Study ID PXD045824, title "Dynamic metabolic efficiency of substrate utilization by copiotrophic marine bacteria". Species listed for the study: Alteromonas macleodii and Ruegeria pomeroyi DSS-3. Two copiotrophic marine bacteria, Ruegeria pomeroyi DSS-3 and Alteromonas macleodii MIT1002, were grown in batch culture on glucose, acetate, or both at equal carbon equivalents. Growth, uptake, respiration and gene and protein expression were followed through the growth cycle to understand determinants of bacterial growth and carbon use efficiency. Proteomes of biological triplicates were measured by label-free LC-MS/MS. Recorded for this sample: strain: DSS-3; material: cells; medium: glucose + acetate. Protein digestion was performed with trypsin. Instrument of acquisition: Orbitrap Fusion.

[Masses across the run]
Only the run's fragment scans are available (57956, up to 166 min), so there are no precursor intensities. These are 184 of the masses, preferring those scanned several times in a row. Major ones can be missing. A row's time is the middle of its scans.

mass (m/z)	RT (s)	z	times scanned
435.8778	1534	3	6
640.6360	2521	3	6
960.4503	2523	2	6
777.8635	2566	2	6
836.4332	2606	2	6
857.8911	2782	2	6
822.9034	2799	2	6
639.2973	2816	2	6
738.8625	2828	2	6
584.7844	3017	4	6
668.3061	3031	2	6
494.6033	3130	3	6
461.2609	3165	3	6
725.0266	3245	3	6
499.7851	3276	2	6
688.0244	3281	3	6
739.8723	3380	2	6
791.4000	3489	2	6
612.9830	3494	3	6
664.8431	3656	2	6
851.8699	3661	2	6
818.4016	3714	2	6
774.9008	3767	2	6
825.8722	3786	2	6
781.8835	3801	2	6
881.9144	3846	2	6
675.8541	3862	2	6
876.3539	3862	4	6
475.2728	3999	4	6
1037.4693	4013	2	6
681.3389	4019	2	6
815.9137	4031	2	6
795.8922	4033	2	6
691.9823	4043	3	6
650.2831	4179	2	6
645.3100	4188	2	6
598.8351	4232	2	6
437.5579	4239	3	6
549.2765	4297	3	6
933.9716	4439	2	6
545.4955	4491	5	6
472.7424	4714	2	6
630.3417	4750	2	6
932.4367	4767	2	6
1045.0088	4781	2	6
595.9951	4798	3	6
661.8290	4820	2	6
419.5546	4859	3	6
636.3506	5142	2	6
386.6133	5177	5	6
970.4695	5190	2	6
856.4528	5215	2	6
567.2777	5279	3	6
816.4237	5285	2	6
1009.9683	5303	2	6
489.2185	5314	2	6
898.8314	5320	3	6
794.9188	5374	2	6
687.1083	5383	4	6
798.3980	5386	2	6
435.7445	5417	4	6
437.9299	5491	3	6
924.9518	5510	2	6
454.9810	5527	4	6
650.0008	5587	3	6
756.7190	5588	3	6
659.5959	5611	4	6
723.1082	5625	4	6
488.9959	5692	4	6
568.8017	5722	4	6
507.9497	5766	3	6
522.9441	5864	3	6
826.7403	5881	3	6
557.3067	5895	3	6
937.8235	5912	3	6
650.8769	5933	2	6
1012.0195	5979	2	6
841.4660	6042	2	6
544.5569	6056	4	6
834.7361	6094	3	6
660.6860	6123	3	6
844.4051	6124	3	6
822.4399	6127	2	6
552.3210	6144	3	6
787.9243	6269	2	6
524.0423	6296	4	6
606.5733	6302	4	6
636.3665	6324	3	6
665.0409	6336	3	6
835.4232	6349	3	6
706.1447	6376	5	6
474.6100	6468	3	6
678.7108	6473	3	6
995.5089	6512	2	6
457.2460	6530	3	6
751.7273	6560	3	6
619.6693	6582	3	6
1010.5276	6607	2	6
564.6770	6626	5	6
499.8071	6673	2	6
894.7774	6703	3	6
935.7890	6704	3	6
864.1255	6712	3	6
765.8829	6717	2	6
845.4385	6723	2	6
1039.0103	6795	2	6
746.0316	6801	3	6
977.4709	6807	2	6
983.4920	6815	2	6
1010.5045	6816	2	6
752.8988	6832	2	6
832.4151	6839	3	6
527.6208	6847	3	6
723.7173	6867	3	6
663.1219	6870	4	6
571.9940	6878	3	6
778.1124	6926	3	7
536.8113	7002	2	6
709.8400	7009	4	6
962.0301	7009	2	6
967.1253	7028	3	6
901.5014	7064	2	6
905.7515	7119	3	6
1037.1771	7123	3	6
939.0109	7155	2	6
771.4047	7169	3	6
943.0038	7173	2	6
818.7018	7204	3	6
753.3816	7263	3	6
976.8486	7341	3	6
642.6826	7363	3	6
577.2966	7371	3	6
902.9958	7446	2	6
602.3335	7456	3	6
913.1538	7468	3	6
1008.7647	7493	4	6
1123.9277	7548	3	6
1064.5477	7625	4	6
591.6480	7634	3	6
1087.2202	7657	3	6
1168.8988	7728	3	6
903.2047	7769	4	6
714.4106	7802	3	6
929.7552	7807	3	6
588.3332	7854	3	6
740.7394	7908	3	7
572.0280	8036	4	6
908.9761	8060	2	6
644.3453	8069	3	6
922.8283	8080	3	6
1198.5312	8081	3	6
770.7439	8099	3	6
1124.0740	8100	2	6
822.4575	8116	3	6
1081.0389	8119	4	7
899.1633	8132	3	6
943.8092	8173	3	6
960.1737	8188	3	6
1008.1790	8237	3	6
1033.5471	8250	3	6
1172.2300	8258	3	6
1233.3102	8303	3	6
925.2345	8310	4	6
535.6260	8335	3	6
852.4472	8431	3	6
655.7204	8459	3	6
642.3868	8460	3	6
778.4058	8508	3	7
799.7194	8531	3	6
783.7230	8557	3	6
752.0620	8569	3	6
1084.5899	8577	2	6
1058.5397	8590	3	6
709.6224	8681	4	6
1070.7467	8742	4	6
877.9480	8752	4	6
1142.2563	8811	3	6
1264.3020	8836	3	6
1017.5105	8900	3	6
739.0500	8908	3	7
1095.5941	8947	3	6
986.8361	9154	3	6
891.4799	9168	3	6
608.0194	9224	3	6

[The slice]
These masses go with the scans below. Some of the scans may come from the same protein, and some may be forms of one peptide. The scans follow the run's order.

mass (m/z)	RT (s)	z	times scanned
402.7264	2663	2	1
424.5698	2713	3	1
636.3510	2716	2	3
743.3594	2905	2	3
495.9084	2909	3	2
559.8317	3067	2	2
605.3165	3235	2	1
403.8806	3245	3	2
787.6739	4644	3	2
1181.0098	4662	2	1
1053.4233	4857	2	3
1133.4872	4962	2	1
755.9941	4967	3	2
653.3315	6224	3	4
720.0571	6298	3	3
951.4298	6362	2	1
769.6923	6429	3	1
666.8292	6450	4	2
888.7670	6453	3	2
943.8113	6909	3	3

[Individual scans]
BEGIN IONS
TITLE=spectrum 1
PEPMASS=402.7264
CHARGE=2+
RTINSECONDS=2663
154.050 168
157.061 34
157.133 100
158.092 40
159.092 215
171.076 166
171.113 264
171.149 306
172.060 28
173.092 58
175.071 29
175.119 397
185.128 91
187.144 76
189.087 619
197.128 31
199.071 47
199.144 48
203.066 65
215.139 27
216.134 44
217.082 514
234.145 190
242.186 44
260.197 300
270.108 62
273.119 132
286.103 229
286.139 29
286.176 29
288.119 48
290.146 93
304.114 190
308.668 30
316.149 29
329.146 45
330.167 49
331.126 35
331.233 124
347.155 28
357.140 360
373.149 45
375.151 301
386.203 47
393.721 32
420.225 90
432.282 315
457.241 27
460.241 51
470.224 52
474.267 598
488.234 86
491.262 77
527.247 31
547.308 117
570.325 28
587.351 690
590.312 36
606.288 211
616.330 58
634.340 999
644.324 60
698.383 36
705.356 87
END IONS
Candidate: GLSDTALK (confidence 0.99)
Peaks accounted for:
- y(2), 260.197
- y(3), 331.233
- y(4), 432.282
- y(5), 547.308
- y(6), 634.340
- b(2), 171.113
- y(2)-18, 242.186
- y(6)-18, 616.330
- y(6)-18^2, 308.668
- b(6)-18, 527.247
- parent-18^2, 393.721
- internal-DTA-18, 270.108
- internal-SDT-18, 286.103
- internal-TAL, 286.176
- internal-DTA, 288.119
- internal-SDT, 304.114
- internal-LSD, 316.149
- internal-SDTA, 375.151
Looks chimeric with: VVDAWSK (2+), giving b(2) 199.144, y(2) 234.145, y(3) 420.225, y(4) 491.262, y(5) 606.288, y(6) 705.356

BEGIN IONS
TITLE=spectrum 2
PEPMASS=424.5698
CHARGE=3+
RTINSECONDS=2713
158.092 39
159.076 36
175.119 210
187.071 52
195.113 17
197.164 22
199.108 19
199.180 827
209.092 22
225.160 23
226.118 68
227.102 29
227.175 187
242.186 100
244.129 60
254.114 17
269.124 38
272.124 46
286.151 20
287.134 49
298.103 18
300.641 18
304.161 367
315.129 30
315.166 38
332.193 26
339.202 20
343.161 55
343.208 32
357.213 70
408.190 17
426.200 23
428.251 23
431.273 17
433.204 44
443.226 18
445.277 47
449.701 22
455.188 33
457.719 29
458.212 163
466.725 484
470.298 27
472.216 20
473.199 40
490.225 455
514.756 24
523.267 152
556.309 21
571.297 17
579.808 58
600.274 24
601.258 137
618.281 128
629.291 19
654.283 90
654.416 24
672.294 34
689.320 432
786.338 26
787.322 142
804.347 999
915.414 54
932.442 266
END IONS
Candidate: LLIKDAQGEER (confidence 0.99)
Peaks accounted for:
- y(1), 175.119
- y(2), 304.161
- y(3), 433.204
- y(4), 490.225
- y(5), 618.281
- y(6), 689.320
- y(7), 804.347
- y(8), 932.442
- y(8)^2, 466.725
- y(9)^2, 523.267
- y(10)^2, 579.808
- b(2), 227.175
- b(6), 654.416
- y(1)-17, 158.092
- y(2)-18, 286.151
- y(2)-17, 287.134
- y(4)-18, 472.216
- y(4)-17, 473.199
- y(5)-18, 600.274
- y(5)-17, 601.258
- y(5)-18^2, 300.641
- y(6)-17, 672.294
- y(7)-18, 786.338
- y(7)-17, 787.322
- y(8)-17, 915.414
- y(8)-18^2, 457.719
- y(8)-17^2, 458.212
- y(9)-17^2, 514.756
- y(10)-17^2, 571.297
- a(2), 199.180
- internal-DA-28, 159.076
- internal-DA, 187.071
- internal-IK, 242.186
- internal-KD, 244.129
- internal-DAQ, 315.129
- internal-KDA, 315.166
- internal-IKD, 357.213
- internal-IKDA, 428.251
- internal-KDAQ, 443.226
- internal-LIKD, 470.298

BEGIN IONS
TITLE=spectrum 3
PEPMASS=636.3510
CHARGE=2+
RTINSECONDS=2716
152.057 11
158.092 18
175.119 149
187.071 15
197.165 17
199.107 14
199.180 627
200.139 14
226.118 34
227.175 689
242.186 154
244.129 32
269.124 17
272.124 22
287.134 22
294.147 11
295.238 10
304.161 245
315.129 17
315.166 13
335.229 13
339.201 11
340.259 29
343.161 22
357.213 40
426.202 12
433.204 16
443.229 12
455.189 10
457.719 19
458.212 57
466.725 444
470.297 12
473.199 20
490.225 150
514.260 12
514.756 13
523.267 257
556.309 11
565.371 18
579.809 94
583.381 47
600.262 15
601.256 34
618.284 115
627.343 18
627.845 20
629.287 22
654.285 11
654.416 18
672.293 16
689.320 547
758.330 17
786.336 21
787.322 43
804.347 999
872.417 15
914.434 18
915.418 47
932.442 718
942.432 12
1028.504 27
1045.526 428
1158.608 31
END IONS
The same neutral mass as scan 2, in a different charge state and at about the same time. The peaks in common include that scan's y(4), y(5), y(6), y(7), y(8), y(8)^2, y(9)^2 and y(10)^2.
Candidate: LLIKDAQGEER (confidence 0.99)
Peaks accounted for:
- y(1), 175.119
- y(2), 304.161
- y(3), 433.204
- y(4), 490.225
- y(5), 618.284
- y(6), 689.320
- y(7), 804.347
- y(8), 932.442
- y(8)^2, 466.725
- y(9), 1045.526
- y(9)^2, 523.267
- y(10), 1158.608
- y(10)^2, 579.809
- b(2), 227.175
- b(3), 340.259
- b(5), 583.381
- b(6), 654.416
- y(1)-17, 158.092
- y(2)-17, 287.134
- y(4)-17, 473.199
- y(5)-17, 601.256
- y(6)-17, 672.293
- y(7)-18, 786.336
- y(7)-17, 787.322
- y(8)-18, 914.434
- y(8)-17, 915.418
- y(8)-18^2, 457.719
- y(8)-17^2, 458.212
- y(9)-17, 1028.504
- y(9)-18^2, 514.260
- y(9)-17^2, 514.756
- b(5)-18, 565.371
- a(2), 199.180
- parent-18^2, 627.343
- internal-DA, 187.071
- internal-IK, 242.186
- internal-KD, 244.129
- internal-DAQ, 315.129
- internal-KDA, 315.166
- internal-IKD, 357.213
- internal-LIKD, 470.297
- parent-18^2 iso1, 627.845

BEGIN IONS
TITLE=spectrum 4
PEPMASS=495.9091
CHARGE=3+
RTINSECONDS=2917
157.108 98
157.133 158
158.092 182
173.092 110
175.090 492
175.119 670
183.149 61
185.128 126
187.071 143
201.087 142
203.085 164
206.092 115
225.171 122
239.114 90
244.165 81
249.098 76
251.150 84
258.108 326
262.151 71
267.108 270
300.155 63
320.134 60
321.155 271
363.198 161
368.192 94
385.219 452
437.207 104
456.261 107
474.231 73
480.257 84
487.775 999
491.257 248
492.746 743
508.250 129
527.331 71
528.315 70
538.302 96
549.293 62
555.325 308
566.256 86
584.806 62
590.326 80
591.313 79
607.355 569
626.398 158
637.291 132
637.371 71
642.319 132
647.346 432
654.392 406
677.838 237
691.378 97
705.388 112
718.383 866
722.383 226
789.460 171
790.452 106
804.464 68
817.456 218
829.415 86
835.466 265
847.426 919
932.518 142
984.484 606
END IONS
Candidate: MADAIHEAGVQTSR (confidence 0.99)
Peaks accounted for:
- y(1), 175.119
- y(2), 262.151
- y(3), 363.198
- y(4), 491.257
- y(5), 590.326
- y(6), 647.346
- y(7), 718.383
- y(8), 847.426
- y(9), 984.484
- y(9)^2, 492.746
- y(10)^2, 549.293
- y(11)^2, 584.806
- y(12)^2, 642.319
- y(13)^2, 677.838
- b(2), 203.085
- y(1)-18, 157.108
- y(1)-17, 158.092
- y(4)-17, 474.231
- y(8)-18, 829.415
- a(2), 175.090
- internal-AI-28, 157.133
- internal-EA-28, 173.092
- internal-AI, 185.128
- internal-AD, 187.071
- internal-EA, 201.087
- internal-HE-28, 239.114
- internal-HE-18, 249.098
- internal-IH, 251.150
- internal-ADA, 258.108
- internal-HE, 267.108
- internal-DAI, 300.155
Looks chimeric with: RLDAVVYR (2+), giving b(3) 385.219, b(5) 555.325, y(5) 607.355, b(6) 654.392, y(6) 722.383, b(7) 817.456, y(7) 835.466

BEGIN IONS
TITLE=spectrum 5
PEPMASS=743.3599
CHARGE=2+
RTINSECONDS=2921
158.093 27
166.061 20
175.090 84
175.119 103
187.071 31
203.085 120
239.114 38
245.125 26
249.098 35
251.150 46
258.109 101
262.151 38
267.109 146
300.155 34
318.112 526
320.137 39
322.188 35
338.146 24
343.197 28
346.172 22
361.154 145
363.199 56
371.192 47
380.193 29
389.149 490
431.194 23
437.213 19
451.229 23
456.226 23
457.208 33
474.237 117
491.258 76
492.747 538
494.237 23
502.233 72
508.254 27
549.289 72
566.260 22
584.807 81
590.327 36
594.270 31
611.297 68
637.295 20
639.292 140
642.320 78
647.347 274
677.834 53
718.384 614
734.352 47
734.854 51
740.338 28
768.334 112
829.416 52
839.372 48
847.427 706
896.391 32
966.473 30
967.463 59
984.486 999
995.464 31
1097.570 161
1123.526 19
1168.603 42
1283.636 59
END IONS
The same neutral mass as scan 4, at another charge and at about the same time. Shared peaks include scan 4's y(7), y(8), y(9), y(9)^2, y(10)^2, y(11)^2, y(12)^2 and y(13)^2.
Candidate: MADAIHEAGVQTSR (confidence 0.99)
Peaks accounted for:
- y(1), 175.119
- y(2), 262.151
- y(3), 363.199
- y(4), 491.258
- y(5), 590.327
- y(6), 647.347
- y(7), 718.384
- y(8), 847.427
- y(9), 984.486
- y(9)^2, 492.747
- y(10), 1097.570
- y(10)^2, 549.289
- y(11), 1168.603
- y(11)^2, 584.807
- y(12), 1283.636
- y(12)^2, 642.320
- y(13)^2, 677.834
- b(2), 203.085
- b(3), 318.112
- b(4), 389.149
- b(5), 502.233
- b(6), 639.292
- b(7), 768.334
- b(8), 839.372
- b(9), 896.391
- b(10), 995.464
- b(11), 1123.526
- y(1)-17, 158.093
- y(2)-17, 245.125
- y(3)-17, 346.172
- y(8)-18, 829.416
- y(9)-18, 966.473
- y(9)-17, 967.463
- a(2), 175.090
- a(4), 361.154
- a(5), 474.237
- a(6), 611.297
- a(7), 740.338
- parent-18^2, 734.352
- internal-AD, 187.071
- internal-HE-28, 239.114
- internal-HE-18, 249.098
- internal-IH, 251.150
- internal-ADA, 258.109
- internal-HE, 267.109
- internal-DAI, 300.155
- internal-HEA-18, 320.137
- internal-AIH, 322.188
- internal-HEA, 338.146
- internal-ADAI, 371.192
- internal-IHE, 380.193
- internal-DAIH, 437.213
- internal-AIHE, 451.229
- parent-18^2 iso1, 734.854

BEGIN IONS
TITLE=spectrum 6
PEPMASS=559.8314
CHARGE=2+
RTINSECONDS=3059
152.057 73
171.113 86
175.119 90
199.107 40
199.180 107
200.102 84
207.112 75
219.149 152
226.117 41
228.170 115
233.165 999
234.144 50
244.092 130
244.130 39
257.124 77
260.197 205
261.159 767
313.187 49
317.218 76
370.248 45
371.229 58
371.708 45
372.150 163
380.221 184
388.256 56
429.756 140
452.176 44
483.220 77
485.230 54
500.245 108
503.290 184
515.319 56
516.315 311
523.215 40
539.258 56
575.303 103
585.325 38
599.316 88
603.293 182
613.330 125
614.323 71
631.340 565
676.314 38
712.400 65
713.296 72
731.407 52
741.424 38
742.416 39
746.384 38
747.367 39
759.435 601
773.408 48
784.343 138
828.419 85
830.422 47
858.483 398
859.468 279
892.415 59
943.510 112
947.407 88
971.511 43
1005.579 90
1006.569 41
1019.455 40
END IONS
Candidate: LFVKDGAQIK (confidence 0.99)
Peaks accounted for:
- y(2), 260.197
- y(3), 388.256
- y(5), 516.315
- y(6), 631.340
- y(7), 759.435
- y(7)^2, 380.221
- y(8)^2, 429.756
- y(9), 1005.579
- y(9)^2, 503.290
- b(2), 261.159
- b(7), 731.407
- b(8), 859.468
- y(3)-18, 370.248
- y(3)-17, 371.229
- y(6)-18, 613.330
- y(7)-18, 741.424
- y(7)-17, 742.416
- y(7)-17^2, 371.708
- a(2), 233.165
- internal-AQ, 200.102
- internal-VK, 228.170
- internal-DGA, 244.092
- internal-KD, 244.130
- internal-GAQ, 257.124
- internal-AQI, 313.187
- internal-DGAQ, 372.150

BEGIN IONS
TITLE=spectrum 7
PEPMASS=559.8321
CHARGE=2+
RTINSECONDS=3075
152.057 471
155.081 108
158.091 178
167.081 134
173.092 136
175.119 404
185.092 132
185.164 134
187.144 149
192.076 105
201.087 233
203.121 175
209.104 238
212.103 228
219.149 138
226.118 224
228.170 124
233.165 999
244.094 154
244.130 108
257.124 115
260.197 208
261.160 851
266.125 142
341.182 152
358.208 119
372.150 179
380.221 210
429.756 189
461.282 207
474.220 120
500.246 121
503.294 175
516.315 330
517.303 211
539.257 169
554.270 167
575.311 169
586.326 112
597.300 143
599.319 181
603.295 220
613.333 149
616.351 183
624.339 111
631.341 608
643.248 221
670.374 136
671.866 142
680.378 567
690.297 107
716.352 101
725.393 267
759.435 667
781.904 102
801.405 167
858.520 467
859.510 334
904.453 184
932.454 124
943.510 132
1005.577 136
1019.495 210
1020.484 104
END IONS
Same precursor as scan 6 and at about the same time. Recurring here: scan 6's y(2), y(5), y(6), y(7), y(7)^2, y(8)^2, y(9) and y(9)^2.
Candidate: LFVKDGAQIK (confidence 0.99)
Peaks accounted for:
- y(2), 260.197
- y(5), 516.315
- y(6), 631.341
- y(7), 759.435
- y(7)^2, 380.221
- y(8)^2, 429.756
- y(9), 1005.577
- y(9)^2, 503.294
- b(2), 261.160
- y(6)-18, 613.333
- b(5)-17, 586.326
- a(2), 233.165
- internal-DGA, 244.094
- internal-GAQ, 257.124
- internal-DGAQ, 372.150

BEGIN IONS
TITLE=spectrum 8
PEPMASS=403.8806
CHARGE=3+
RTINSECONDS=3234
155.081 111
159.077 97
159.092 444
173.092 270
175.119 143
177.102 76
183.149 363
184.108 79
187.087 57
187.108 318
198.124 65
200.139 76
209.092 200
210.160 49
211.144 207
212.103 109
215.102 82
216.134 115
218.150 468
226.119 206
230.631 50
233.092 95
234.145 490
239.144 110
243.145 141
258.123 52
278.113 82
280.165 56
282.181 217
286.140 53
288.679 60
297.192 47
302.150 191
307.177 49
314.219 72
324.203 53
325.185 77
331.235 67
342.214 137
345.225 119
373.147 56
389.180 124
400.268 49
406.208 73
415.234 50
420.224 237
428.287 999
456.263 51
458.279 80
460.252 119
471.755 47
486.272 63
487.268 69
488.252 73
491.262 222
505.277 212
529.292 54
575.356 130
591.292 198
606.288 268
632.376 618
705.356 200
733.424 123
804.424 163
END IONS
Candidate: YNKVVDAWSK (confidence 0.99)
Peaks accounted for:
- y(2), 234.145
- y(3), 420.224
- y(4), 491.262
- y(5), 606.288
- y(6), 705.356
- y(7), 804.424
- b(2), 278.113
- b(3), 406.208
- b(4), 505.277
- y(2)-18, 216.134
- b(3)-17, 389.180
- b(4)-18, 487.268
- b(4)-17, 488.252
- internal-VDA, 286.140
- internal-NKV, 342.214
- imm. W, 159.092
Looks chimeric with: ATGFPIAK (2+), giving b(2) 173.092, y(2) 218.150, y(3) 331.235, y(4) 428.287, y(5) 575.356, y(6) 632.376, y(7) 733.424

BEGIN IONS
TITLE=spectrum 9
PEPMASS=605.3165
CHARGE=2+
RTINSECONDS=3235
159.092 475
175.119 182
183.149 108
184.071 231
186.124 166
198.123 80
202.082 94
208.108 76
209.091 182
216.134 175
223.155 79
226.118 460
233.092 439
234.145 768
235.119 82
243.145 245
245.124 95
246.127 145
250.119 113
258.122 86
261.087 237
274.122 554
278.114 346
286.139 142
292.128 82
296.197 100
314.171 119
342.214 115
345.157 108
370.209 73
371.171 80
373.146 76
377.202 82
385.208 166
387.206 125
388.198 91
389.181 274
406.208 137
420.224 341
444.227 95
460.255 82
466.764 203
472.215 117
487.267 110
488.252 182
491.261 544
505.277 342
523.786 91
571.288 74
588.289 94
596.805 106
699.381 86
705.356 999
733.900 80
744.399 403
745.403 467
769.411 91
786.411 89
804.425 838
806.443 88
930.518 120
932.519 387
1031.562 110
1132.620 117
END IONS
Same neutral mass as scan 8, at another charge and at about the same time. Recurring here: that scan's b(2), b(3), b(4), y(2), y(3), y(4), y(6) and y(7).
Candidate: YNKVVDAWSK (confidence 0.99)
Peaks accounted for:
- y(2), 234.145
- y(3), 420.224
- y(4), 491.261
- y(6), 705.356
- y(7), 804.425
- y(8), 932.519
- y(8)^2, 466.764
- y(9)^2, 523.786
- b(2), 278.114
- b(3), 406.208
- b(4), 505.277
- y(2)-18, 216.134
- y(7)-18, 786.411
- b(2)-17, 261.087
- b(3)-18, 388.198
- b(3)-17, 389.181
- b(4)-18, 487.267
- b(4)-17, 488.252
- a(2), 250.119
- parent-17^2, 596.805
- internal-NK, 243.145
- internal-AW, 258.122
- internal-VDA, 286.139
- internal-VVD, 314.171
- internal-NKV, 342.214
- internal-AWS, 345.157
- internal-VVDA, 385.208
- imm. W, 159.092

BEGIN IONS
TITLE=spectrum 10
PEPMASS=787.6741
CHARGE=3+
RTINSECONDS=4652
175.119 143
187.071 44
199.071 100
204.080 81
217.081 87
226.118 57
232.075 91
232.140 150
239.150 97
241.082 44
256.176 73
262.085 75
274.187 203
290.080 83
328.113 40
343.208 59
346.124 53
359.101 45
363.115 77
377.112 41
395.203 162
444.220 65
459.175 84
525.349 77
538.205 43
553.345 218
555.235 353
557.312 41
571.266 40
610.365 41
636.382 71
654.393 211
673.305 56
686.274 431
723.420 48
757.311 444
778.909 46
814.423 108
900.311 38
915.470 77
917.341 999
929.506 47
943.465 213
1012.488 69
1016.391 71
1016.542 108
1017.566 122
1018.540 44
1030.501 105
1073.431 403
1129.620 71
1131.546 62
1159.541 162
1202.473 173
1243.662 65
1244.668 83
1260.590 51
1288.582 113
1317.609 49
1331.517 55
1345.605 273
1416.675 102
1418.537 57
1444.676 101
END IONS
Candidate: VRSPLTC[+57.0215]ESEEGVC[+57.0215]AMC[+57.0215]YGR (confidence 0.99)
Peaks accounted for:
- y(1), 175.119
- y(2), 232.140
- y(3), 395.203
- y(4), 555.235
- y(5), 686.274
- y(6), 757.311
- y(7), 917.341
- y(7)^2, 459.175
- y(9), 1073.431
- y(10), 1202.473
- y(11), 1331.517
- y(12), 1418.537
- b(2), 256.176
- b(3), 343.208
- b(5), 553.345
- b(6), 654.393
- b(7), 814.423
- b(8), 943.465
- b(9), 1030.501
- b(10), 1159.541
- b(11), 1288.582
- b(12), 1345.605
- b(12)^2, 673.305
- b(13), 1444.676
- y(4)-17, 538.205
- y(7)-17, 900.311
- b(2)-17, 239.150
- b(6)-18, 636.382
- b(9)-18, 1012.488
- b(10)-18^2, 571.266
- a(5), 525.349
- a(8), 915.470
- a(10), 1131.546
- a(11), 1260.590
- a(12), 1317.609
- a(13), 1416.675
- internal-EG, 187.071
- internal-ES-18, 199.071
- internal-C[+57.0215]A-28, 204.080
- internal-ES, 217.081
- internal-C[+57.0215]A, 232.075
- internal-TC[+57.0215], 262.085
- internal-C[+57.0215]E, 290.080
- internal-ESE-18, 328.113
- internal-ESE, 346.124
- internal-C[+57.0215]ES-18, 359.101
- internal-C[+57.0215]AM, 363.115
- internal-C[+57.0215]ES, 377.112

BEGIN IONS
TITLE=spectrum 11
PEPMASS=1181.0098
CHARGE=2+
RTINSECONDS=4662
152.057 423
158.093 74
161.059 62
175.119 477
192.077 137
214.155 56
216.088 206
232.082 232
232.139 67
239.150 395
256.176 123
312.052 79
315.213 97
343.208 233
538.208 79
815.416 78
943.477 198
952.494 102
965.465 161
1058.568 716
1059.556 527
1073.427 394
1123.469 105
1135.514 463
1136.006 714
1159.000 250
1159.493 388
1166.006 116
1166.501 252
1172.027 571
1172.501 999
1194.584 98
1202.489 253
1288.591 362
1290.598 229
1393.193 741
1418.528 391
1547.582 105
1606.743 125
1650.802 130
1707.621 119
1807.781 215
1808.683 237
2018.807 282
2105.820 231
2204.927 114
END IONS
Same neutral mass as scan 10, at another charge and at about the same time. The peaks in common include scan 10's b(3), b(8), b(11), y(1), y(2), y(9), y(10) and y(12).
Candidate: VRSPLTC[+57.0215]ESEEGVC[+57.0215]AMC[+57.0215]YGR (confidence 0.99)
Peaks accounted for:
- y(1), 175.119
- y(2), 232.139
- y(9), 1073.427
- y(10), 1202.489
- y(12), 1418.528
- y(13), 1547.582
- y(14), 1707.621
- y(15), 1808.683
- y(17), 2018.807
- y(18), 2105.820
- b(2), 256.176
- b(3), 343.208
- b(8), 943.477
- b(11), 1288.591
- y(1)-17, 158.093
- y(4)-17, 538.208
- b(2)-17, 239.150
- a(3), 315.213
- parent-17^2, 1172.501

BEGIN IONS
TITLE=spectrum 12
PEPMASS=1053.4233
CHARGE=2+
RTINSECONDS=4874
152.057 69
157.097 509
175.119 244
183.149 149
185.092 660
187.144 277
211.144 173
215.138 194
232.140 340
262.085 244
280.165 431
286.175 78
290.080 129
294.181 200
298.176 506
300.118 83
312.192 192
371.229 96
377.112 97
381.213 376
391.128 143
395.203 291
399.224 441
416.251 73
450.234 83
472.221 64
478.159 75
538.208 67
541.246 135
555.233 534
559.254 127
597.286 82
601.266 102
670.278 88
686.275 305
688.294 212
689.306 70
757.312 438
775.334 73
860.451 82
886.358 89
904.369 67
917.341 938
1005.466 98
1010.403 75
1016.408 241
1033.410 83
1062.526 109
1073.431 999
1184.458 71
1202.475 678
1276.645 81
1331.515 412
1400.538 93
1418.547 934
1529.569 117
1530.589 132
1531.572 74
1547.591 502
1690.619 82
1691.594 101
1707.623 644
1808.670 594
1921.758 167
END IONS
Against scan 10, the neutral mass is about 255.17 Da lighter. The peaks in common include scan 10's y(4), y(5), y(6), y(7), y(9), y(10), y(11) and y(12). Moved by the same mass: that scan's b(5) to 298.176 (b(3) here), b(6) to 399.224 (b(4) here), b(7) to 559.254 (b(5) here), b(8) to 688.294 (b(6) here), b(9) to 775.334 (b(7) here).
Candidate: SPLTC[+57.0215]ESEEGVC[+57.0215]AMC[+57.0215]YGR (confidence 0.99)
Peaks accounted for:
- y(1), 175.119
- y(2), 232.140
- y(3), 395.203
- y(4), 555.233
- y(5), 686.275
- y(6), 757.312
- y(7), 917.341
- y(8), 1016.408
- y(9), 1073.431
- y(10), 1202.475
- y(11), 1331.515
- y(12), 1418.547
- y(13), 1547.591
- y(14), 1707.623
- y(15), 1808.670
- y(16), 1921.758
- b(2), 185.092
- b(3), 298.176
- b(4), 399.224
- b(5), 559.254
- b(6), 688.294
- b(7), 775.334
- b(8), 904.369
- b(9), 1033.410
- y(4)-17, 538.208
- y(10)-18, 1184.458
- y(12)-18, 1400.538
- y(13)-18, 1529.569
- b(3)-18, 280.165
- b(4)-18, 381.213
- b(5)-18, 541.246
- b(8)-18, 886.358
- a(2), 157.097
- a(4), 371.229
- internal-PL-28, 183.149
- internal-LT-28, 187.144
- internal-PL, 211.144
- internal-LT, 215.138
- internal-TC[+57.0215], 262.085
- internal-C[+57.0215]E, 290.080
- internal-PLT-18, 294.181
- internal-PLT, 312.192
- internal-C[+57.0215]ES, 377.112
- internal-TC[+57.0215]E, 391.128
- internal-PLTC[+57.0215], 472.221
- internal-TC[+57.0215]ES, 478.159
- internal-PLTC[+57.0215]E, 601.266

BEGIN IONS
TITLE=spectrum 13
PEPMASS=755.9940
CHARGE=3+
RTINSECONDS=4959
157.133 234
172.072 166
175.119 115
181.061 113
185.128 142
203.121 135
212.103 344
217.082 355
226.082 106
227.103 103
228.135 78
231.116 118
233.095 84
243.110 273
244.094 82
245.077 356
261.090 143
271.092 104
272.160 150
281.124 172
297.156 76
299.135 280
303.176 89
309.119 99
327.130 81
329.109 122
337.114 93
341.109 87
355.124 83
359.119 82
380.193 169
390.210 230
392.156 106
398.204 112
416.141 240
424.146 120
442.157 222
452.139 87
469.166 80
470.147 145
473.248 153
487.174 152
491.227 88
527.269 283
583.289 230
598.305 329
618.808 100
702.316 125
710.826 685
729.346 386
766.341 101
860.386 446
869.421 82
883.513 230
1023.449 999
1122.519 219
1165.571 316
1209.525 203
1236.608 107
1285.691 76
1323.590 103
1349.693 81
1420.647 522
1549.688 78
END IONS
Candidate: DENGAVMEPNSVYMMAHSGAR (confidence 0.99)
Peaks accounted for:
- y(1), 175.119
- y(3), 303.176
- y(4), 390.210
- y(5), 527.269
- y(6), 598.305
- y(7), 729.346
- y(8), 860.386
- y(9), 1023.449
- y(10), 1122.519
- y(12), 1323.590
- y(13), 1420.647
- y(13)^2, 710.826
- y(14), 1549.688
- b(2), 245.077
- b(3), 359.119
- b(4), 416.141
- b(5), 487.174
- y(13)-17^2, 702.316
- y(14)-18^2, 766.341
- b(3)-18, 341.109
- b(5)-18, 469.166
- b(5)-17, 470.147
- a(2), 217.082
- internal-NG, 172.072
- internal-VM-28, 203.121
- internal-PN, 212.103
- internal-EN-18, 226.082
- internal-EP, 227.103
- internal-GAV, 228.135
- internal-VM, 231.116
- internal-ME-28, 233.095
- internal-NGA, 243.110
- internal-EN, 244.094
- internal-ME, 261.090
- internal-PNS-18, 281.124
- internal-PNS, 299.135
- internal-PNSV, 398.204

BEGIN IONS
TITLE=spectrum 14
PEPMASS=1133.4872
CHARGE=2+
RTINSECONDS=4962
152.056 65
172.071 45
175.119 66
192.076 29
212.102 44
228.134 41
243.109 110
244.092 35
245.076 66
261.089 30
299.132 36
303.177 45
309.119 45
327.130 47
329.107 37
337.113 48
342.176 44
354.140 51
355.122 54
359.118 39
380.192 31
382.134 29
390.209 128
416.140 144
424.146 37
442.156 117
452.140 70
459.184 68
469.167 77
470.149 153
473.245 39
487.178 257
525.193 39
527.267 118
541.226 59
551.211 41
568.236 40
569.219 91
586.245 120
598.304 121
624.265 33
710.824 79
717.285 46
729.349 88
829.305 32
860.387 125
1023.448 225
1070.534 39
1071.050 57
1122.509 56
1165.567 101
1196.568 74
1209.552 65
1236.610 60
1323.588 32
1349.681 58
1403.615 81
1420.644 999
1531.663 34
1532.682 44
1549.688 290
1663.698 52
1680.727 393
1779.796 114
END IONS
Same neutral mass as scan 13, in a different charge state and at about the same time. The peaks in common include scan 13's y(7), y(8), y(9), y(10), y(12), y(13), y(13)^2 and y(14).
Candidate: DENGAVMEPNSVYMMAHSGAR (confidence 0.99)
Peaks accounted for:
- y(1), 175.119
- y(3), 303.177
- y(4), 390.209
- y(5), 527.267
- y(6), 598.304
- y(7), 729.349
- y(8), 860.387
- y(9), 1023.448
- y(10), 1122.509
- y(11), 1209.552
- y(12), 1323.588
- y(13), 1420.644
- y(13)^2, 710.824
- y(14), 1549.688
- y(15), 1680.727
- y(16), 1779.796
- b(2), 245.076
- b(3), 359.118
- b(4), 416.140
- b(5), 487.178
- b(6), 586.245
- b(7), 717.285
- y(13)-17, 1403.615
- y(14)-18, 1531.663
- y(15)-17, 1663.698
- b(5)-18, 469.167
- b(5)-17, 470.149
- b(6)-18, 568.236
- b(6)-17, 569.219
- b(8)-17, 829.305
- a(5), 459.184
- internal-NG, 172.071
- internal-PN, 212.102
- internal-GAV, 228.134
- internal-NGA, 243.109
- internal-EN, 244.092
- internal-ME, 261.089
- internal-PNS, 299.132
- internal-NGAV, 342.176

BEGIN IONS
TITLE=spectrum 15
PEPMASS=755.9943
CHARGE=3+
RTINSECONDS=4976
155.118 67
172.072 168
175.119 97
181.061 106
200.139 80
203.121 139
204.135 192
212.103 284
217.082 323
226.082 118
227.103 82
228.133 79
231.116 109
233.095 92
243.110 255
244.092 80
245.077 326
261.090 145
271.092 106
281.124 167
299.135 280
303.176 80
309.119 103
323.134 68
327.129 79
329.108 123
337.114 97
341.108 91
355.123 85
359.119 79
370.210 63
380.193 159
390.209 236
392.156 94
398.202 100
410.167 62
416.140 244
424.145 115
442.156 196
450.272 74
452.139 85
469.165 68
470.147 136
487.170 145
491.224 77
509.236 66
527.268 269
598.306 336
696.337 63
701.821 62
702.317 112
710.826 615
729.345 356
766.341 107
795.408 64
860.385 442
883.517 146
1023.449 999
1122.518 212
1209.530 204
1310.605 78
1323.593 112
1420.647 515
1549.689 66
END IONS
Same precursor as scan 13 and at about the same time. Shared peaks include scan 13's y(7), y(8), y(9), y(10), y(12), y(13), y(13)^2 and y(14).
Candidate: DENGAVMEPNSVYMMAHSGAR (confidence 0.99)
Peaks accounted for:
- y(1), 175.119
- y(3), 303.176
- y(4), 390.209
- y(5), 527.268
- y(6), 598.306
- y(7), 729.345
- y(8), 860.385
- y(9), 1023.449
- y(10), 1122.518
- y(12), 1323.593
- y(13), 1420.647
- y(13)^2, 710.826
- y(14), 1549.689
- b(2), 245.077
- b(3), 359.119
- b(4), 416.140
- y(13)-18^2, 701.821
- y(13)-17^2, 702.317
- y(14)-18^2, 766.341
- b(3)-18, 341.108
- b(5)-18, 469.165
- b(5)-17, 470.147
- a(2), 217.082
- internal-NG, 172.072
- internal-VM-28, 203.121
- internal-PN, 212.103
- internal-EN-18, 226.082
- internal-EP, 227.103
- internal-GAV, 228.133
- internal-VM, 231.116
- internal-ME-28, 233.095
- internal-NGA, 243.110
- internal-EN, 244.092
- internal-ME, 261.090
- internal-PNS-18, 281.124
- internal-PNS, 299.135
- internal-PNSV, 398.202

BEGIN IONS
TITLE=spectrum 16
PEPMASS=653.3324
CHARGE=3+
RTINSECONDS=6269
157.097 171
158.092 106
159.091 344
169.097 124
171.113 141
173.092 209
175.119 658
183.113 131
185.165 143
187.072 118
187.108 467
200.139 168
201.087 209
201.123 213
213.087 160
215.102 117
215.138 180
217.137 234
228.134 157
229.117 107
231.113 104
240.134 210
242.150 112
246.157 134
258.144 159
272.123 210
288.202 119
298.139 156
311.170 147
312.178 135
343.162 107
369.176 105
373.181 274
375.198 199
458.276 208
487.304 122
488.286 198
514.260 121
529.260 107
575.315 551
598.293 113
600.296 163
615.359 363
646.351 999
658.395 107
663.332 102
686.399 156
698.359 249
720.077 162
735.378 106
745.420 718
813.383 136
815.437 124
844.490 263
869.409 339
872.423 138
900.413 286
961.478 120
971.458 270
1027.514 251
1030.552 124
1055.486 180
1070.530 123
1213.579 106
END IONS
Candidate: GVTAEAAVNDGEVVASLAER (confidence 0.99)
Peaks accounted for:
- y(1), 175.119
- y(3), 375.198
- y(4), 488.286
- y(5), 575.315
- y(6), 646.351
- y(7), 745.420
- y(8), 844.490
- y(10), 1030.552
- b(2), 157.097
- b(3), 258.144
- b(6), 529.260
- b(7), 600.296
- b(13), 1213.579
- y(1)-17, 158.092
- b(3)-18, 240.134
- b(4)-18, 311.170
- internal-AAV, 242.150
- internal-AEA, 272.123
- internal-AEAA, 343.162

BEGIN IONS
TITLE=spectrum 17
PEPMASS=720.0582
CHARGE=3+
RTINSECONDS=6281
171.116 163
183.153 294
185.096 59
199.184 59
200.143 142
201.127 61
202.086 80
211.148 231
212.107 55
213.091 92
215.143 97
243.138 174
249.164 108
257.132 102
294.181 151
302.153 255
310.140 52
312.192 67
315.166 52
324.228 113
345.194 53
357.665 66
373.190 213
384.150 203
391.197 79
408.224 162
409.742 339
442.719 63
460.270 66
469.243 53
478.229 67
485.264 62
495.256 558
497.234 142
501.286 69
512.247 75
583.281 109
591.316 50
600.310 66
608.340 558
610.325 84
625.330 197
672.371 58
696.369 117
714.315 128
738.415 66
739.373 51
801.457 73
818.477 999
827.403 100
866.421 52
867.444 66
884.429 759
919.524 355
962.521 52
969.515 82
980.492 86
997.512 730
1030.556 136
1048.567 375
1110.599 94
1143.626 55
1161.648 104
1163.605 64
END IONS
Candidate: GLMAKPNGDIIETPIISNFK (confidence 0.99)
Peaks accounted for:
- y(2), 294.181
- y(3), 408.224
- y(4), 495.256
- y(5), 608.340
- y(7), 818.477
- y(7)^2, 409.742
- y(8), 919.524
- y(8)^2, 460.270
- y(9), 1048.567
- y(10), 1161.648
- b(3), 302.153
- b(4), 373.190
- b(5), 501.286
- b(9), 884.429
- b(9)^2, 442.719
- b(10), 997.512
- b(11), 1110.599
- y(3)-17, 391.197
- y(4)-17, 478.229
- y(5)-17, 591.316
- y(7)-17, 801.457
- y(9)-18, 1030.556
- b(9)-18, 866.421
- b(10)-17, 980.492
- a(4), 345.194
- a(10), 969.515
- internal-TPI, 312.192
- internal-ISN, 315.166
- internal-PII, 324.228
- internal-PNGD, 384.150
- internal-PNGDI, 497.234
- internal-PIISNF, 672.371

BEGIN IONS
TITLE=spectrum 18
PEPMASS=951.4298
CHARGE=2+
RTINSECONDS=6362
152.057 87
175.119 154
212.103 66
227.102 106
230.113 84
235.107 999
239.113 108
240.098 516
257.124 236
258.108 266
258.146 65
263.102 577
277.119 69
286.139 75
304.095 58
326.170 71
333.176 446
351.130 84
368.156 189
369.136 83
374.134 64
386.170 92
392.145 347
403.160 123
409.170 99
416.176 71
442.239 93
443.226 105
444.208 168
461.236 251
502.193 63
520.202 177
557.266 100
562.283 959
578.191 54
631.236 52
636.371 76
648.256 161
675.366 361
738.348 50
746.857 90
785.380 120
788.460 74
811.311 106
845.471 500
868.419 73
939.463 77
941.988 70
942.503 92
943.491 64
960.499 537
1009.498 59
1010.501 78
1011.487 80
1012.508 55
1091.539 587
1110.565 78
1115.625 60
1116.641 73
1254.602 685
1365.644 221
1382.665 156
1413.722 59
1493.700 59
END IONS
Candidate: DFEQQYMDGLITQGEK (confidence 0.99)
Peaks accounted for:
- y(3), 333.176
- y(4), 461.236
- y(5), 562.283
- y(6), 675.366
- y(8), 845.471
- y(9), 960.499
- y(10), 1091.539
- y(11), 1254.602
- y(12), 1382.665
- b(2), 263.102
- b(3), 392.145
- b(4), 520.202
- b(5), 648.256
- y(2)-18, 258.146
- y(4)-18, 443.226
- y(4)-17, 444.208
- y(12)-17, 1365.644
- y(13)-17, 1493.700
- y(13)-18^2, 746.857
- b(3)-18, 374.134
- b(4)-18, 502.193
- b(5)-17, 631.236
- a(2), 235.107
- internal-TQ-18, 212.103
- internal-TQ, 230.113
- internal-EQ-18, 240.098
- internal-QQ, 257.124
- internal-EQ, 258.108
- internal-FE, 277.119
- internal-DGL, 286.139
- internal-MDG, 304.095
- internal-EQQ-18, 368.156
- internal-EQQ, 386.170
- internal-TQGE, 416.176
Looks chimeric with: RAVDDLDLGPLVGTAMTR (2+), giving y(1) 175.119, b(4) 442.239, b(5) 557.266, b(7) 785.380, y(11) 1115.625

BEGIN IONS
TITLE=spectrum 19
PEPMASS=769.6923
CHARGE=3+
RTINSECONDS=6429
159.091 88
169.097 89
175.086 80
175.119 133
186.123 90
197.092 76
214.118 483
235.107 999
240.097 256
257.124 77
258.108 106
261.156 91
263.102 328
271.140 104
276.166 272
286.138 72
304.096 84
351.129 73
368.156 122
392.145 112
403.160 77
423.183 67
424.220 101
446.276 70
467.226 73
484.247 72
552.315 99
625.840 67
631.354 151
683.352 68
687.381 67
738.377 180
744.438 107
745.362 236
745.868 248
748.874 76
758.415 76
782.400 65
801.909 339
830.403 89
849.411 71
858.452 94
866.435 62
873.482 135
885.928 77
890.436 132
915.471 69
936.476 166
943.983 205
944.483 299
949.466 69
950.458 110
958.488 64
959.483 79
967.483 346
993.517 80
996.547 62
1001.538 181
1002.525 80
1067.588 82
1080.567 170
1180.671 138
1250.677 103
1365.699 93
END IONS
Compared with scan 18, this peptide measures about 405.21 Da heavier. The peaks in common include scan 18's b(2) and b(3). Shifted by that mass: that scan's y(3) to 738.377 (y(6) here), y(4) to 866.435 (y(7) here), y(5) to 967.483 (y(8) here), y(6) to 1080.567 (y(9) here), y(8) to 1250.677 (y(11) here).
Candidate: DFEQQYMDGLITQGEKYNK (confidence 0.99)
Peaks accounted for:
- y(2), 261.156
- y(3), 424.220
- y(4), 552.315
- y(6), 738.377
- y(7), 866.435
- y(8), 967.483
- y(8)^2, 484.247
- y(9), 1080.567
- y(11), 1250.677
- y(11)^2, 625.840
- y(12), 1365.699
- y(12)^2, 683.352
- y(13)^2, 748.874
- y(14)^2, 830.403
- b(2), 263.102
- b(3), 392.145
- y(7)-17, 849.411
- y(8)-18, 949.466
- y(8)-17, 950.458
- y(15)-17^2, 885.928
- a(2), 235.107
- internal-DGL, 286.138
- internal-MDG, 304.096

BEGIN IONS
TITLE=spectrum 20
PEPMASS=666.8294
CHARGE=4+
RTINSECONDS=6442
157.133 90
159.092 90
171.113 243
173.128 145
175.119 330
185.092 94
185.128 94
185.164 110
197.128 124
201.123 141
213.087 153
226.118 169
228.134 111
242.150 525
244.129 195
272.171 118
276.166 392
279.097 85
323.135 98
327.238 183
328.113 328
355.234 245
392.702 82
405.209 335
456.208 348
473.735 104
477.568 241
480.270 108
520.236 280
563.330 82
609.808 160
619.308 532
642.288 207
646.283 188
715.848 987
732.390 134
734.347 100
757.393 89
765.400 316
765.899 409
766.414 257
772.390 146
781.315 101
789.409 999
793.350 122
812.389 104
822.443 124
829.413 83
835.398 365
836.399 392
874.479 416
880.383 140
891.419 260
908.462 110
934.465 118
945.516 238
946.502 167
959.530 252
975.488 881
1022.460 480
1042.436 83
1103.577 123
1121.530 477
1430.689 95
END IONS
Candidate: AGISFGKDDMVIPDDKWGIVDETR (confidence 0.99)
Peaks accounted for:
- y(1), 175.119
- y(2), 276.166
- y(3), 405.209
- y(4), 520.236
- y(5), 619.308
- y(6), 732.390
- y(7), 789.409
- y(8), 975.488
- y(9), 1103.577
- y(10)^2, 609.808
- y(12), 1430.689
- y(12)^2, 715.848
- y(12)^3, 477.568
- y(13)^2, 772.390
- b(3), 242.150
- b(9), 891.419
- b(10), 1022.460
- b(11), 1121.530
- b(16)-18^2, 836.399
- internal-GI, 171.113
- internal-IS-28, 173.128
- internal-PD-28, 185.092
- internal-IS, 201.123
- internal-PD, 213.087
- internal-KD, 244.129
- internal-PDD, 328.113
- internal-PDDK, 456.208
- internal-PDDKW, 642.288
- imm. W, 159.092

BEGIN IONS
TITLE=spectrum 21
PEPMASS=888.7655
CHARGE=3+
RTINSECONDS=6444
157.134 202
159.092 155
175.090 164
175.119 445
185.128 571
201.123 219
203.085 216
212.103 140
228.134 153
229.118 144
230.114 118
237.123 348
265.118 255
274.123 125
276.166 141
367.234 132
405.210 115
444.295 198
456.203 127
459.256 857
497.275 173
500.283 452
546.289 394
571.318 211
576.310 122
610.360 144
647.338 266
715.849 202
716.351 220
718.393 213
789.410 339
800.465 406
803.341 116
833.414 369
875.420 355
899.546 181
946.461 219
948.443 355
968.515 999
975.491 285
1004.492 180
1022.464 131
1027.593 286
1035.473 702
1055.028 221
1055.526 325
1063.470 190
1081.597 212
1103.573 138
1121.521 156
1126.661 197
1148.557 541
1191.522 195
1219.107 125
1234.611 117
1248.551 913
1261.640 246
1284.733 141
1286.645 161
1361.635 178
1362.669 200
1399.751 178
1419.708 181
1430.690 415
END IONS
Same neutral mass as scan 20, in a different charge state and at about the same time. Recurring here: that scan's y(1), y(2), y(3), y(7), y(8), y(9), y(12) and y(12)^2.
Candidate: AGISFGKDDMVIPDDKWGIVDETR (confidence 0.90)
Peaks accounted for:
- y(1), 175.119
- y(2), 276.166
- y(3), 405.210
- y(7), 789.410
- y(8), 975.491
- y(9), 1103.573
- y(12), 1430.690
- y(12)^2, 715.849
- b(10), 1022.464
- b(11), 1121.521
- b(12), 1234.611
- imm. W, 159.092
- y(12)^2 iso1, 716.351
Looks chimeric with: IAVSLAEGTQM[+15.9949]NAIGGADDWTSPGGTK (3+), giving b(2) 185.128, y(5) 459.256, y(6) 546.289, y(7) 647.338, y(8) 833.414, y(9) 948.443, y(10) 1063.470, y(12) 1191.522, y(13) 1248.551, y(14) 1361.635

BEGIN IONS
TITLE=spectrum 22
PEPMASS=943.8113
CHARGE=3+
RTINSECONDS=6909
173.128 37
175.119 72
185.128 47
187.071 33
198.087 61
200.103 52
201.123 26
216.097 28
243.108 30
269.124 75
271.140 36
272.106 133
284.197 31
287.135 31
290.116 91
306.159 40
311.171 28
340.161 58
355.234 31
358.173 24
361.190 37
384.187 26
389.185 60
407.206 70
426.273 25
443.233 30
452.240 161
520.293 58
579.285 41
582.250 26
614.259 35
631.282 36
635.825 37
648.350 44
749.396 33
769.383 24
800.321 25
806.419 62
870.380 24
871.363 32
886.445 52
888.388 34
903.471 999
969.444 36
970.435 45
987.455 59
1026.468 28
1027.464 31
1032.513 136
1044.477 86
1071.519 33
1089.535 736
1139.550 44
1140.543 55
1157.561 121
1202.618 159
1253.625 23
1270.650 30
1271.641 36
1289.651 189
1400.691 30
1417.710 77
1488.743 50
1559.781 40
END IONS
Candidate: GTMVNQGEAVGIIAAQSIGEPGTQLTMR (confidence 0.99)
Peaks accounted for:
- y(1), 175.119
- y(2), 306.159
- y(3), 407.206
- y(4), 520.293
- y(5), 648.350
- y(6), 749.396
- y(7), 806.419
- y(8), 903.471
- y(8)^2, 452.240
- y(9), 1032.513
- y(10), 1089.535
- y(11), 1202.618
- y(12), 1289.651
- y(13), 1417.710
- y(14), 1488.743
- y(15), 1559.781
- b(3), 290.116
- b(4), 389.185
- b(6), 631.282
- b(9), 888.388
- b(10), 987.455
- b(11), 1044.477
- b(12), 1157.561
- b(13), 1270.650
- y(8)-17, 886.445
- y(8)-18^2, 443.233
- y(10)-18, 1071.519
- y(12)-18, 1271.641
- y(13)-17, 1400.691
- b(3)-18, 272.106
- b(6)-17, 614.259
- b(8)-17, 800.321
- b(9)-18, 870.380
- b(9)-17, 871.363
- b(10)-18, 969.444
- b(10)-17, 970.435
- b(11)-18, 1026.468
- b(12)-18, 1139.550
- b(12)-17, 1140.543
- b(13)-17, 1253.625
- a(4), 361.190
- internal-SI-28, 173.128
- internal-IA, 185.128
- internal-GE, 187.071
- internal-QS-18, 198.087
- internal-AQ, 200.103
- internal-SI, 201.123
- internal-QS, 216.097
- internal-NQ, 243.108
- internal-AQS-18, 269.124
- internal-AAQ, 271.140
- internal-GII, 284.197
- internal-AQS, 287.135
- internal-GIIA, 355.234
- internal-AAQS, 358.173
- internal-PGTQ, 384.187
- b(11)-18 iso1, 1027.464

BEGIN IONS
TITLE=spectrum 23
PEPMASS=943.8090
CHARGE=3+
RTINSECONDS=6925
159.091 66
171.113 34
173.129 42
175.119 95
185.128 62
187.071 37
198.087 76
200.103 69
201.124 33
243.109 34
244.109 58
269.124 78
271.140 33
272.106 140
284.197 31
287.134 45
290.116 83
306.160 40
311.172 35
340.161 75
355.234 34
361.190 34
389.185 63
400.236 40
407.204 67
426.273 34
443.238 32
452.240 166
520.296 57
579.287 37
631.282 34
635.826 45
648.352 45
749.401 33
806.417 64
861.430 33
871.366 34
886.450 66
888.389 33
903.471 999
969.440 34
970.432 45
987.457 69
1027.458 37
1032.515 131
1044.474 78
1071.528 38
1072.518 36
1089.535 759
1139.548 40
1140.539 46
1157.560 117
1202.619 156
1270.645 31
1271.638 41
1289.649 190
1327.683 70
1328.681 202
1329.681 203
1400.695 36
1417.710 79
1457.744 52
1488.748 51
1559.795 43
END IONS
The same precursor as scan 22 and at about the same time. Shared peaks include scan 22's y(8)^2, y(9), y(10), y(11), y(12), y(13), y(14) and y(15).
Candidate: GTMVNQGEAVGIIAAQSIGEPGTQLTMR (confidence 0.99)
Peaks accounted for:
- y(1), 175.119
- y(2), 306.160
- y(3), 407.204
- y(4), 520.296
- y(5), 648.352
- y(6), 749.401
- y(7), 806.417
- y(8), 903.471
- y(8)^2, 452.240
- y(9), 1032.515
- y(10), 1089.535
- y(11), 1202.619
- y(12), 1289.649
- y(13), 1417.710
- y(14), 1488.748
- y(15), 1559.795
- b(3), 290.116
- b(4), 389.185
- b(6), 631.282
- b(9), 888.389
- b(10), 987.457
- b(11), 1044.474
- b(12), 1157.560
- b(13), 1270.645
- y(8)-17, 886.450
- y(8)-18^2, 443.238
- y(10)-18, 1071.528
- y(10)-17, 1072.518
- y(12)-18, 1271.638
- y(13)-17, 1400.695
- b(3)-18, 272.106
- b(9)-17, 871.366
- b(10)-18, 969.440
- b(10)-17, 970.432
- b(11)-17, 1027.458
- b(12)-18, 1139.548
- b(12)-17, 1140.539
- a(4), 361.190
- internal-AV, 171.113
- internal-SI-28, 173.129
- internal-IA, 185.128
- internal-GE, 187.071
- internal-AQ, 200.103
- internal-SI, 201.124
- internal-NQ, 243.109
- internal-AQS-18, 269.124
- internal-AAQ, 271.140
- internal-GII, 284.197
- internal-AQS, 287.134
- internal-GIIA, 355.234

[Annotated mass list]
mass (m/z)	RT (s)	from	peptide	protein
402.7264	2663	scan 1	GLSDTALK	rpoC
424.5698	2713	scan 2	LLIKDAQGEER	rpoC
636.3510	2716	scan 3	LLIKDAQGEER	rpoC
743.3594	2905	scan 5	MADAIHEAGVQTSR	rpoC
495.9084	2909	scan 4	MADAIHEAGVQTSR	rpoC
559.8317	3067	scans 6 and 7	LFVKDGAQIK	rpoC
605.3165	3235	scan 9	YNKVVDAWSK	rpoC
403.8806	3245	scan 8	YNKVVDAWSK	rpoC
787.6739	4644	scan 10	VRSPLTC[+57.0215]ESEEGVC[+57.0215]AMC[+57.0215]YGR	rpoC
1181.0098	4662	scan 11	VRSPLTC[+57.0215]ESEEGVC[+57.0215]AMC[+57.0215]YGR	rpoC
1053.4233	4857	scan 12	SPLTC[+57.0215]ESEEGVC[+57.0215]AMC[+57.0215]YGR	rpoC
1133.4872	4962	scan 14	DENGAVMEPNSVYMMAHSGAR	rpoC
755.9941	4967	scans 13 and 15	DENGAVMEPNSVYMMAHSGAR	rpoC
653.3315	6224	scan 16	GVTAEAAVNDGEVVASLAER	rpoC
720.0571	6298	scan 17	GLMAKPNGDIIETPIISNFK	rpoC
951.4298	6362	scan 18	DFEQQYMDGLITQGEK	rpoC
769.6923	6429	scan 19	DFEQQYMDGLITQGEKYNK	rpoC
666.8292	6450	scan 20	AGISFGKDDMVIPDDKWGIVDETR	rpoC
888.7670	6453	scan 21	AGISFGKDDMVIPDDKWGIVDETR	rpoC
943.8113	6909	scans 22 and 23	GTMVNQGEAVGIIAAQSIGEPGTQLTMR	rpoC

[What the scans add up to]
- Scans 1, 2, 3, 4, 5, 6, 7, 8, 9, 10, 11, 12, 13, 14, 15, 16, 17, 18, 19, 20, 21, 22 and 23: 14 peptides of DNA-directed RNA polymerase subunit beta' (rpoC, Q5LMQ6). These scans cover residues 636-659, 664-689, 708-728, 742-761, 779-786, 816-835, 865-898, 903-930, 978-988 and 999-1008 of its 1413 residues.